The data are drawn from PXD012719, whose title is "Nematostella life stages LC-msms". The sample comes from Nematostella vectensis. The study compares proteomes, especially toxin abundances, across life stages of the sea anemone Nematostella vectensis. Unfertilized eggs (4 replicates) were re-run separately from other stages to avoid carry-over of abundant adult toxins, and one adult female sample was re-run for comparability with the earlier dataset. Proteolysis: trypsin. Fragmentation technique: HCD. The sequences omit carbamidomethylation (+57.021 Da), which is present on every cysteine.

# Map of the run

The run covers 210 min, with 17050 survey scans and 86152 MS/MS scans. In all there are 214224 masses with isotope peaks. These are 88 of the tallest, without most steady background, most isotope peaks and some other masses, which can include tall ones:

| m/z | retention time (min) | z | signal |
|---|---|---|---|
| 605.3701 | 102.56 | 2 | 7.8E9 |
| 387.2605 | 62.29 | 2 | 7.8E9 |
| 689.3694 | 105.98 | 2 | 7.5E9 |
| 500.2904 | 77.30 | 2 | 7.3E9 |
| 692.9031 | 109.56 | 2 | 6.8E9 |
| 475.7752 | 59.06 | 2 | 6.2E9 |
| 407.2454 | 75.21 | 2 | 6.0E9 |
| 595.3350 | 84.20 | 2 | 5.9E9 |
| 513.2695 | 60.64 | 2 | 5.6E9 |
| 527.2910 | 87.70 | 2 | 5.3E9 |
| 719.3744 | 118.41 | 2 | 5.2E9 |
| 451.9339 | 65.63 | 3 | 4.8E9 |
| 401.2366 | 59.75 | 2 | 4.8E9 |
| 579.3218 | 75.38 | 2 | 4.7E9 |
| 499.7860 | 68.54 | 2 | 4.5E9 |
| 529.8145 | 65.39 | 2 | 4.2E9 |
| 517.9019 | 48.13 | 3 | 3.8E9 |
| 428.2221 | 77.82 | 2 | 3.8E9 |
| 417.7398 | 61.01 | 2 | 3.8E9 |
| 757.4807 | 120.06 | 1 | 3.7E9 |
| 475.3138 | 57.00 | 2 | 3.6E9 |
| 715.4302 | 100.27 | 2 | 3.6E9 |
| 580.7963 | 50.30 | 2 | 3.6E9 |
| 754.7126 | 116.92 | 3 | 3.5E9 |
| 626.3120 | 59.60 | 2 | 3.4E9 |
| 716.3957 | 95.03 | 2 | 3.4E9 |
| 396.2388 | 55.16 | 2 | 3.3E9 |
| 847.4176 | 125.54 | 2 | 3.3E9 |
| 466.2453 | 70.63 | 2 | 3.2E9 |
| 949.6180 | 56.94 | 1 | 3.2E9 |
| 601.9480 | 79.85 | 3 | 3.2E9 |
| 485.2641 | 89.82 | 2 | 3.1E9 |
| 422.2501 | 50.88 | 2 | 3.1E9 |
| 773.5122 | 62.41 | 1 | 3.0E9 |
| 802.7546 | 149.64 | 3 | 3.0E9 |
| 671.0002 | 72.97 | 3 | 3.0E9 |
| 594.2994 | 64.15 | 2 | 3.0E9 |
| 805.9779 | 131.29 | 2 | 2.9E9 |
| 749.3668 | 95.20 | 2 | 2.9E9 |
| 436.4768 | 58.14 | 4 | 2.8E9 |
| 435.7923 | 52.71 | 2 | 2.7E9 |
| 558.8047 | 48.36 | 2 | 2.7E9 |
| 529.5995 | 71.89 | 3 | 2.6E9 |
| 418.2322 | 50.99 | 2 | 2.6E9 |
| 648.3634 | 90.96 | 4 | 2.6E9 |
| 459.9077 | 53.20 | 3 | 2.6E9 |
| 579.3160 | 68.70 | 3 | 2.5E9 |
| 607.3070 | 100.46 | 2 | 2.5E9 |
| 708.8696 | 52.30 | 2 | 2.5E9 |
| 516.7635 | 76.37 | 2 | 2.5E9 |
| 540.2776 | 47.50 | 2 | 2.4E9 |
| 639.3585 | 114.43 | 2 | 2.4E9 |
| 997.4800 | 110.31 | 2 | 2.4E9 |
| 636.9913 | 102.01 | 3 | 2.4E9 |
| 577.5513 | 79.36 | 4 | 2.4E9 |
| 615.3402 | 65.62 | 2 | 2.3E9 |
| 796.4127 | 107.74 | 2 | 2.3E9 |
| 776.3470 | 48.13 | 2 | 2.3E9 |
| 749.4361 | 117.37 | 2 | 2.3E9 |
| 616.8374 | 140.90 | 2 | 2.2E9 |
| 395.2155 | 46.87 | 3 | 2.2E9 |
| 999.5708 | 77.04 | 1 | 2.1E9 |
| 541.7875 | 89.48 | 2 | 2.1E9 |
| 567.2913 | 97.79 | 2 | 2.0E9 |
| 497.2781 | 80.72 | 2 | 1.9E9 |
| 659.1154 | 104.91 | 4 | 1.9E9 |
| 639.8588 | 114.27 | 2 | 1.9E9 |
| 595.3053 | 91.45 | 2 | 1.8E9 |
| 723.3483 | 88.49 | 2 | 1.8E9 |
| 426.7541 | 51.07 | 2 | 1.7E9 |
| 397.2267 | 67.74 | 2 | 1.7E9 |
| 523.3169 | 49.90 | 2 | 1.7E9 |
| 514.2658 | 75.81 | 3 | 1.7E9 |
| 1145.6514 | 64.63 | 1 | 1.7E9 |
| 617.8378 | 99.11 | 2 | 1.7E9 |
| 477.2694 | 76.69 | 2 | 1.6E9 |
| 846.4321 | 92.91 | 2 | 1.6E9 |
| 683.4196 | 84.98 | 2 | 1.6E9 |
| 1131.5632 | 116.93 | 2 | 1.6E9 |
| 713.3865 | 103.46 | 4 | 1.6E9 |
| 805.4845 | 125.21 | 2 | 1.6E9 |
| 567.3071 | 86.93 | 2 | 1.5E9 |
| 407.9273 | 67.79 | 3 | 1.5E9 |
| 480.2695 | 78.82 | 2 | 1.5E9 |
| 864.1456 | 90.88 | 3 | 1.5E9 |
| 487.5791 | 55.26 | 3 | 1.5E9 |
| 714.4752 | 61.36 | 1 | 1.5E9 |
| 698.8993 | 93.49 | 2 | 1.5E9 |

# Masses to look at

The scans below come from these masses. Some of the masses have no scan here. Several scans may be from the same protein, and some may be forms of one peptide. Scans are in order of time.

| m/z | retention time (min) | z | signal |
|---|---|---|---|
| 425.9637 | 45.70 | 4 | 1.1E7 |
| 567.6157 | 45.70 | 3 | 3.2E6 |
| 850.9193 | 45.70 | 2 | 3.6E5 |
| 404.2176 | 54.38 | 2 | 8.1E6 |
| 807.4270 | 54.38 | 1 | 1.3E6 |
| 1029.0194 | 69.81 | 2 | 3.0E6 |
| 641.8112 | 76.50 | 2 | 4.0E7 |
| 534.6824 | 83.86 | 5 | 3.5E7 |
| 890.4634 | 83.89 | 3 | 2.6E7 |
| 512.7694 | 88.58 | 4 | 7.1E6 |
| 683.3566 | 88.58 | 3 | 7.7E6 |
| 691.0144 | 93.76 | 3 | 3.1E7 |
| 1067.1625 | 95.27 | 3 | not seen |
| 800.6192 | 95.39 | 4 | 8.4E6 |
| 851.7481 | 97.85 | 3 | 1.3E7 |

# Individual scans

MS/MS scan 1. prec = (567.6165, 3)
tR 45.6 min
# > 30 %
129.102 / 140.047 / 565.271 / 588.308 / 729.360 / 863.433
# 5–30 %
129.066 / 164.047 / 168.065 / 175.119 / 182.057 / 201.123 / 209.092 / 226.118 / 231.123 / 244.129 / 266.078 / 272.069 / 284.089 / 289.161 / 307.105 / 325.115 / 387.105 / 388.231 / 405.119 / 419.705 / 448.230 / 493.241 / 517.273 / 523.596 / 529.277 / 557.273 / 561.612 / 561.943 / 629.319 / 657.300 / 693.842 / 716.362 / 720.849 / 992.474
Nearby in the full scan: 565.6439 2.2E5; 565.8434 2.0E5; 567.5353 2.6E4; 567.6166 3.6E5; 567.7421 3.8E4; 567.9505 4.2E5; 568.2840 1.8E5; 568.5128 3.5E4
Best candidate: DKAEKHEFQAEVNR
Match confidence: high, 99%
Alternative assignments: -
Source protein: Histidine kinase/HSP90-like ATPase domain-containing protein (NEMVEDRAFT_v1g181671, A7RT97)
Fragment assignments: 175.12 -> y1 | 289.16 -> y2 | 388.23 -> y3 | 517.27 -> y4 | 588.31 -> y5 | 716.36 -> y6 | 863.43 -> y7 | 992.47 -> y8 | 565.27 -> y9 2+ | 629.32 -> y10 2+ | 693.84 -> y11 2+ | 729.36 -> y12 2+ | 529.28 -> y13 3+ | 244.13 -> b2 | 419.71 -> b7 2+ | 493.24 -> b8 2+ | 557.27 -> b9 2+ | 720.85 -> y12-NH3 2+ | 226.12 -> b2-H2O | 561.61 -> precursor-H2O 3+ | 561.94 -> precursor-NH3 3+

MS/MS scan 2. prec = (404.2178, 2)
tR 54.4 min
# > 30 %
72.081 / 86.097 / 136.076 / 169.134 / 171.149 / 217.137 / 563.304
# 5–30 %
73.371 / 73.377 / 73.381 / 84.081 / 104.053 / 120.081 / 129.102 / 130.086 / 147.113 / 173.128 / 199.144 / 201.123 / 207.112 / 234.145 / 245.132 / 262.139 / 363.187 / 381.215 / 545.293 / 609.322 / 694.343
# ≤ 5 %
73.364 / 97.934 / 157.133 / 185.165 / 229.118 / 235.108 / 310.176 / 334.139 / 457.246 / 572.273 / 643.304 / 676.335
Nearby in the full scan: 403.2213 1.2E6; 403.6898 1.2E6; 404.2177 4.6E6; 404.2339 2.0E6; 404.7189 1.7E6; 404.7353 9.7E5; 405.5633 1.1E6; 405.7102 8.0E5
Best candidate: LMSLTDK
Match confidence: high, 99%
Alternative assignments: -
Source protein: Histidine kinase/HSP90-like ATPase domain-containing protein (NEMVEDRAFT_v1g181671, A7RT97)
Fragment assignments: 147.11 -> y1 | 262.14 -> y2 | 363.19 -> y3 | 563.30 -> y5 | 694.34 -> y6 | 245.13 -> b2 | 129.10 -> y1-H2O | 130.09 -> y1-NH3 | 545.29 -> y5-H2O | 676.34 -> y6-H2O | 217.14 -> a2 | 173.13 -> internal SL-CO | 201.12 -> internal SL | 84.08 -> immonium K-NH3 | 86.10 -> immonium L/I | 104.05 -> immonium M

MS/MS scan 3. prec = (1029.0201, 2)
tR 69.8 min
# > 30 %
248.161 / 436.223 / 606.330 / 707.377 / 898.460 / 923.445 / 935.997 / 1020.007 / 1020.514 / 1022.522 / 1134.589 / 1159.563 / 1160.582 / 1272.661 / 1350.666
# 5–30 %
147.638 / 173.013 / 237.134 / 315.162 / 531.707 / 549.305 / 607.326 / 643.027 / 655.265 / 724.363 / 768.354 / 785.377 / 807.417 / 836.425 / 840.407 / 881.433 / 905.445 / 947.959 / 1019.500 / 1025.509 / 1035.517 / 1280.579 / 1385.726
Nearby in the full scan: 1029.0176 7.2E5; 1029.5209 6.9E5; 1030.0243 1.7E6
Best candidate: ADKENNILHVTDTGIGMTK
Match confidence: high, 99%
Alternative assignments: -
Source protein: Histidine kinase/HSP90-like ATPase domain-containing protein (NEMVEDRAFT_v1g181671, A7RT97)
Fragment assignments: 248.16 -> y2 | 436.22 -> y4 | 549.31 -> y5 | 606.33 -> y6 | 707.38 -> y7 | 923.45 -> y9 | 1022.52 -> y10 | 1159.56 -> y11 | 1272.66 -> y12 | 1385.73 -> y13 | 807.42 -> y15 2+ | 936.00 -> y17 2+ | 315.16 -> b3 | 785.38 -> b7 | 898.46 -> b8 | 1035.52 -> b9 | 1134.59 -> b10 | 1350.67 -> b12 | 905.45 -> b17 2+ | 655.27 -> b6-NH3 | 768.35 -> b7-NH3 | 881.43 -> b8-NH3 | 1020.01 -> precursor-H2O 2+ | 1020.51 -> precursor-NH3 2+ | 237.13 -> internal HV

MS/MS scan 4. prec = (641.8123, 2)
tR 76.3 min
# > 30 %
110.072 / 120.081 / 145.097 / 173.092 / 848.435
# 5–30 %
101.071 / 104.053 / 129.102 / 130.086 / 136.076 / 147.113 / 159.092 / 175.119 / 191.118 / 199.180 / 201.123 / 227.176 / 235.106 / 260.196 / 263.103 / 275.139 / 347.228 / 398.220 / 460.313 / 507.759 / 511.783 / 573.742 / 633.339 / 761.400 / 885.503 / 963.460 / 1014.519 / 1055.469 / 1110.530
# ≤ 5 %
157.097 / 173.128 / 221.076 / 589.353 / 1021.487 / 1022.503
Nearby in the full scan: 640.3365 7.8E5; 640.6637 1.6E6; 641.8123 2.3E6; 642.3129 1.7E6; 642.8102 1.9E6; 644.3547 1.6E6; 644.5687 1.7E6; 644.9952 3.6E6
Best candidate: TAFDSGDELSIK
Match confidence: high, 99%
Alternative assignments: -
Source protein: Histidine kinase/HSP90-like ATPase domain-containing protein (NEMVEDRAFT_v1g181671, A7RT97)
Fragment assignments: 147.11 -> y1 | 260.20 -> y2 | 347.23 -> y3 | 460.31 -> y4 | 589.35 -> y5 | 761.40 -> y7 | 848.44 -> y8 | 963.46 -> y9 | 1110.53 -> y10 | 173.09 -> b2 | 129.10 -> y1-H2O | 130.09 -> y1-NH3 | 145.10 -> a2 | 173.13 -> internal LS-CO | 201.12 -> internal LS | 235.11 -> internal FD-CO | 263.10 -> internal FD | 120.08 -> immonium F

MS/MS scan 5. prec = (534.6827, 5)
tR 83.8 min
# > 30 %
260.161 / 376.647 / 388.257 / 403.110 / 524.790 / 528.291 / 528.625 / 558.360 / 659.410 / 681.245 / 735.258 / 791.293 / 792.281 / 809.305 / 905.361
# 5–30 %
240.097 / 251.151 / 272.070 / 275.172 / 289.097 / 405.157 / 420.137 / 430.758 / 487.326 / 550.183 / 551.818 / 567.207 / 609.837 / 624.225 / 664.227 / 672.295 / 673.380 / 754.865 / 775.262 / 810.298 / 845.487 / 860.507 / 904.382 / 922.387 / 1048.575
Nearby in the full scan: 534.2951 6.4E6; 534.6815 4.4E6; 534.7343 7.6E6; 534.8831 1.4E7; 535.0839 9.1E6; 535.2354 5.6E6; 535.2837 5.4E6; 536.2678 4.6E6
Best candidate: ADKENNILHVTDTGIGMTKEELIK
Match confidence: low, 60%
Alternative assignments: something unlisted (low, 40%)
Source protein: Histidine kinase/HSP90-like ATPase domain-containing protein (NEMVEDRAFT_v1g181671, A7RT97), if the peptide is right
Fragment assignments: 860.51 -> y7 | 430.76 -> y7 2+ | 1048.58 -> y9 | 524.79 -> y9 2+ | 609.84 -> y11 2+ | 672.30 -> b6 | 754.87 -> b14 2+

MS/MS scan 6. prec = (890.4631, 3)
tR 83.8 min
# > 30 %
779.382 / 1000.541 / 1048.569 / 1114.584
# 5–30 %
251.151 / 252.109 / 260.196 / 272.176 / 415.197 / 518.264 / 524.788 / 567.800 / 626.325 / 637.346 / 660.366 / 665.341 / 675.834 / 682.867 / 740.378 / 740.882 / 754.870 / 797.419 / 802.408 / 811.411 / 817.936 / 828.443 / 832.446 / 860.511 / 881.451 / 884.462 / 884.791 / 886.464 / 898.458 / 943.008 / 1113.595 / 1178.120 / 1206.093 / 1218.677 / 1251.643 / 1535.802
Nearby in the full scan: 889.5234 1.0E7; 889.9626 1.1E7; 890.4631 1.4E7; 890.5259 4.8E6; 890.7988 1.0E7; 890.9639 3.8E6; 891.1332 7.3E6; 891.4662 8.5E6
Compared with scan 3, this peptide measures about 612.34 Da heavier. Shared peaks include scan 3's b8. Moved by the same mass, divided by the ion's charge: that scan's y2 to 860.51 (y7 here), y4 to 1048.57 (y9 here), y6 to 1218.68 (y11 here), y9 to 1535.80 (y14 here), y15 2+ to 1113.60 (y20 2+ here).
Best candidate: ADKENNILHVTDTGIGMTKEELIK
Match confidence: high, 99%
Alternative assignments: -
Source protein: Histidine kinase/HSP90-like ATPase domain-containing protein (NEMVEDRAFT_v1g181671, A7RT97)
Fragment assignments: 260.20 -> y2 | 860.51 -> y7 | 1048.57 -> y9 | 524.79 -> y9 2+ | 1218.68 -> y11 | 660.37 -> y12 2+ | 1535.80 -> y14 | 817.94 -> y15 2+ | 886.46 -> y16 2+ | 943.01 -> y17 2+ | 1113.60 -> y20 2+ | 1178.12 -> y21 2+ | 828.44 -> y22 3+ | 898.46 -> b8 | 518.26 -> b9 2+ | 567.80 -> b10 2+ | 675.83 -> b12 2+ | 754.87 -> b14 2+ | 811.41 -> b15 2+ | 802.41 -> b15-H2O 2+ | 884.46 -> precursor-H2O 3+ | 884.79 -> precursor-NH3 3+ | 251.15 -> internal LH

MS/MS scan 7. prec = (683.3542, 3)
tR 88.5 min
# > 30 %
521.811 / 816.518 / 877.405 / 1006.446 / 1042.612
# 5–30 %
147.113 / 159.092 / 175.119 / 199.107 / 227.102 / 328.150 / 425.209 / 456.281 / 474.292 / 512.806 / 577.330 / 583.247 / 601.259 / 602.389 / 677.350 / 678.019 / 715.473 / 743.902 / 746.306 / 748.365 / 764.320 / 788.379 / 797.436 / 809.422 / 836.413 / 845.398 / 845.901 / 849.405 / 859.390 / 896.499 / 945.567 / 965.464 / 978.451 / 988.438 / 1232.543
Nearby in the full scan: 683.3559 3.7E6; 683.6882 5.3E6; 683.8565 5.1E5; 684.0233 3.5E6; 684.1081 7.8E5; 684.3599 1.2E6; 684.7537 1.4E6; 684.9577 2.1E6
Best candidate: EEARDYLEPETIKDLVK
Match confidence: high, 99%
Alternative assignments: -
Source protein: Histidine kinase/HSP90-like ATPase domain-containing protein (NEMVEDRAFT_v1g181671, A7RT97)
Fragment assignments: 147.11 -> y1 | 474.29 -> y4 | 602.39 -> y5 | 715.47 -> y6 | 816.52 -> y7 | 945.57 -> y8 | 1042.61 -> y9 | 521.81 -> y9 2+ | 601.26 -> b5 | 764.32 -> b6 | 877.41 -> b7 | 1006.45 -> b8 | 1232.54 -> b10 | 845.40 -> b14 2+ | 456.28 -> y4-H2O | 512.81 -> y9-H2O 2+ | 577.33 -> y10-H2O 2+ | 583.25 -> b5-H2O | 746.31 -> b6-H2O | 859.39 -> b7-H2O | 988.44 -> b8-H2O | 849.41 -> a7 | 978.45 -> a8 | 677.35 -> precursor-H2O 3+ | 199.11 -> internal EP-CO | 227.10 -> internal EP | 328.15 -> internal PET | 845.90 -> b14 2+ 13C

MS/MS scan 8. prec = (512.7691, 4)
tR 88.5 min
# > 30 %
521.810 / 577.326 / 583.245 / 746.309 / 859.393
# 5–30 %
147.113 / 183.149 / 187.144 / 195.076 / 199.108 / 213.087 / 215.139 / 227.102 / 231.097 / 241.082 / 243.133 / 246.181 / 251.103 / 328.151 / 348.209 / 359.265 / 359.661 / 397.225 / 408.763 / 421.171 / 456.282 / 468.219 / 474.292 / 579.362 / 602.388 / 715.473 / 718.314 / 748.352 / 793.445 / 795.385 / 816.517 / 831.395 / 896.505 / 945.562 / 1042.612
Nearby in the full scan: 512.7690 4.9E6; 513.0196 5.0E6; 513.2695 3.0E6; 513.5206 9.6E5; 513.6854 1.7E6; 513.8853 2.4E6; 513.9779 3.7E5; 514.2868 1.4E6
The same neutral mass as scan 7, at another charge and at about the same time. Recurring here: that scan's y1, y4, y5, y6, y7, y8, y9 and y9 2+.
Best candidate: EEARDYLEPETIKDLVK
Match confidence: high, 99%
Alternative assignments: -
Source protein: Histidine kinase/HSP90-like ATPase domain-containing protein (NEMVEDRAFT_v1g181671, A7RT97)
Fragment assignments: 147.11 -> y1 | 246.18 -> y2 | 359.27 -> y3 | 474.29 -> y4 | 602.39 -> y5 | 715.47 -> y6 | 816.52 -> y7 | 408.76 -> y7 2+ | 945.56 -> y8 | 1042.61 -> y9 | 521.81 -> y9 2+ | 348.21 -> y9 3+ | 456.28 -> y4-H2O | 577.33 -> y10-H2O 2+ | 241.08 -> b2-H2O | 468.22 -> b4-H2O | 583.25 -> b5-H2O | 746.31 -> b6-H2O | 859.39 -> b7-H2O | 231.10 -> a2 | 187.14 -> internal TI-CO | 199.11 -> internal EP-CO | 215.14 -> internal TI | 227.10 -> internal EP | 243.13 -> internal LE | 328.15 -> internal PET

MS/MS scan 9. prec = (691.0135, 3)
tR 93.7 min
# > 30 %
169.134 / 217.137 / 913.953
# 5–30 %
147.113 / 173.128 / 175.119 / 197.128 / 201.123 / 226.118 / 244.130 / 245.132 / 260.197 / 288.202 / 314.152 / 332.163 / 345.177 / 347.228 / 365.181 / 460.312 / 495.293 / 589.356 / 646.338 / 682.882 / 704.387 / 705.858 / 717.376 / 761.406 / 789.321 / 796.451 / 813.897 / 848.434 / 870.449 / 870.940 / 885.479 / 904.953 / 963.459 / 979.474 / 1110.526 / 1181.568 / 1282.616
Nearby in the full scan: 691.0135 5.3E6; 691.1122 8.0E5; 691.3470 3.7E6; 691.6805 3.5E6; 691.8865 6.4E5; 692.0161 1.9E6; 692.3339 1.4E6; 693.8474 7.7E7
Against scan 4, this peptide measures about 788.41 Da heavier. Shared peaks include that scan's y2, y3, y4, y5, y7, y8, y9 and y10.
Best candidate: LMSLTDKTAFDSGDELSIK
Match confidence: high, 99%
Alternative assignments: -
Source protein: Histidine kinase/HSP90-like ATPase domain-containing protein (NEMVEDRAFT_v1g181671, A7RT97)
Fragment assignments: 147.11 -> y1 | 260.20 -> y2 | 347.23 -> y3 | 460.31 -> y4 | 589.36 -> y5 | 704.39 -> y6 | 761.41 -> y7 | 848.43 -> y8 | 963.46 -> y9 | 1110.53 -> y10 | 1181.57 -> y11 | 1282.62 -> y12 | 705.86 -> y13 2+ | 813.90 -> y15 2+ | 870.45 -> y16 2+ | 913.95 -> y17 2+ | 979.47 -> y18 2+ | 245.13 -> b2 | 332.16 -> b3 | 904.95 -> y17-H2O 2+ | 314.15 -> b3-H2O | 217.14 -> a2 | 173.13 -> internal SL-CO | 201.12 -> internal SL | 244.13 -> internal DK | 345.18 -> internal TDK

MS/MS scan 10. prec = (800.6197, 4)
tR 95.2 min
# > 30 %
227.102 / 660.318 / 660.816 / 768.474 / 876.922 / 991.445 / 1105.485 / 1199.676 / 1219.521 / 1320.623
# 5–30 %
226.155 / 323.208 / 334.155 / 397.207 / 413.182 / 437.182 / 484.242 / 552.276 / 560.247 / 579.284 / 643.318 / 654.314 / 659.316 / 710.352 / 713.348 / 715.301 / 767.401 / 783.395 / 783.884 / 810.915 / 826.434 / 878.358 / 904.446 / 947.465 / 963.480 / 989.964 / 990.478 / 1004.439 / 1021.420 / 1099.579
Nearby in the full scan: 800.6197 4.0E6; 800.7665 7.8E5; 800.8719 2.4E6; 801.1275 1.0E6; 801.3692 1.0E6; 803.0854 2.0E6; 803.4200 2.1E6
Best candidate: NNDDKQYIWESDASSFSISEDPRGPTLK
Match confidence: fairly high, 90%
Alternative assignments: -
Source protein: Histidine kinase/HSP90-like ATPase domain-containing protein (NEMVEDRAFT_v1g181671, A7RT97)
Fragment assignments: 768.47 -> y7 | 1099.58 -> y10 | 767.40 -> y14 2+ | 810.92 -> y15 2+ | 947.47 -> y18 2+ | 715.30 -> b6 | 878.36 -> b7 | 991.45 -> b8

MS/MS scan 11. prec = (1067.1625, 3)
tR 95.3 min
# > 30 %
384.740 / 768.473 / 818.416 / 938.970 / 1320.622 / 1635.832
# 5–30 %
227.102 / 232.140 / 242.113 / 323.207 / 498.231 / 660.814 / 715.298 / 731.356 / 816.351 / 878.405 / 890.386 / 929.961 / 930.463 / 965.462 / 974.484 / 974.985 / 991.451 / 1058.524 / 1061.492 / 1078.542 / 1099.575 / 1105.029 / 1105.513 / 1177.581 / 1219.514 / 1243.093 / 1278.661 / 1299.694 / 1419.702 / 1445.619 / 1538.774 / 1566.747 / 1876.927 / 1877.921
The same neutral mass as scan 10, in a different charge state and at about the same time. The peaks in common include scan 10's b6, b8, y7 and y10.
Best candidate: NNDDKQYIWESDASSFSISEDPRGPTLK
Match confidence: low, 60%
Alternative assignments: something unlisted (low, 40%)
Source protein: Histidine kinase/HSP90-like ATPase domain-containing protein (NEMVEDRAFT_v1g181671, A7RT97), if the peptide is right
Fragment assignments: 768.47 -> y7 | 384.74 -> y7 2+ | 1099.58 -> y10 | 1299.69 -> y12 | 1105.03 -> y20 2+ | 1243.09 -> y22 2+ | 715.30 -> b6 | 991.45 -> b8 | 1419.70 -> y25-H2O 2+ | 1061.49 -> precursor-NH3 3+ | 498.23 -> internal EDPR

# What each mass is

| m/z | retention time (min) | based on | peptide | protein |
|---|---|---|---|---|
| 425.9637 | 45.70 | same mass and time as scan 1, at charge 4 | DKAEKHEFQAEVNR | Histidine kinase/HSP90-like ATPase domain-containing protein (A7RT97) |
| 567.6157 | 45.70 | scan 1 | DKAEKHEFQAEVNR | Histidine kinase/HSP90-like ATPase domain-containing protein (A7RT97) |
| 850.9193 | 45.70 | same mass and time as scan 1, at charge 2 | DKAEKHEFQAEVNR | Histidine kinase/HSP90-like ATPase domain-containing protein (A7RT97) |
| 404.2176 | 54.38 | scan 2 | LMSLTDK | Histidine kinase/HSP90-like ATPase domain-containing protein (A7RT97) |
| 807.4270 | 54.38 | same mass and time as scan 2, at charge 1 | LMSLTDK | Histidine kinase/HSP90-like ATPase domain-containing protein (A7RT97) |
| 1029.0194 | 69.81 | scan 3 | ADKENNILHVTDTGIGMTK | Histidine kinase/HSP90-like ATPase domain-containing protein (A7RT97) |
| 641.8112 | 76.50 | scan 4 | TAFDSGDELSIK | Histidine kinase/HSP90-like ATPase domain-containing protein (A7RT97) |
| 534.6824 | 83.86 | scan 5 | ADKENNILHVTDTGIGMTKEELIK (uncertain) | Histidine kinase/HSP90-like ATPase domain-containing protein (A7RT97), if the peptide is right |
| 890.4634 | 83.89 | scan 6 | ADKENNILHVTDTGIGMTKEELIK | Histidine kinase/HSP90-like ATPase domain-containing protein (A7RT97) |
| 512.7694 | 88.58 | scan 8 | EEARDYLEPETIKDLVK | Histidine kinase/HSP90-like ATPase domain-containing protein (A7RT97) |
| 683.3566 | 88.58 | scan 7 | EEARDYLEPETIKDLVK | Histidine kinase/HSP90-like ATPase domain-containing protein (A7RT97) |
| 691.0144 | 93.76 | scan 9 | LMSLTDKTAFDSGDELSIK | Histidine kinase/HSP90-like ATPase domain-containing protein (A7RT97) |
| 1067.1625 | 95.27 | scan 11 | NNDDKQYIWESDASSFSISEDPRGPTLK (uncertain) | Histidine kinase/HSP90-like ATPase domain-containing protein (A7RT97), if the peptide is right |
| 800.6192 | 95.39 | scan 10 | NNDDKQYIWESDASSFSISEDPRGPTLK | Histidine kinase/HSP90-like ATPase domain-containing protein (A7RT97) |
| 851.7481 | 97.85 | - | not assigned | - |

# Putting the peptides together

- Scans 1, 2, 3, 4, 6, 7, 8, 9 and 10: 8 peptides of Histidine kinase/HSP90-like ATPase domain-containing protein (NEMVEDRAFT_v1g181671, A7RT97). These scans cover residues 74-87, 120-138, 141-164, 217-244 and 255-271 of its 847 residues. Scans 5 and 11 may belong here too.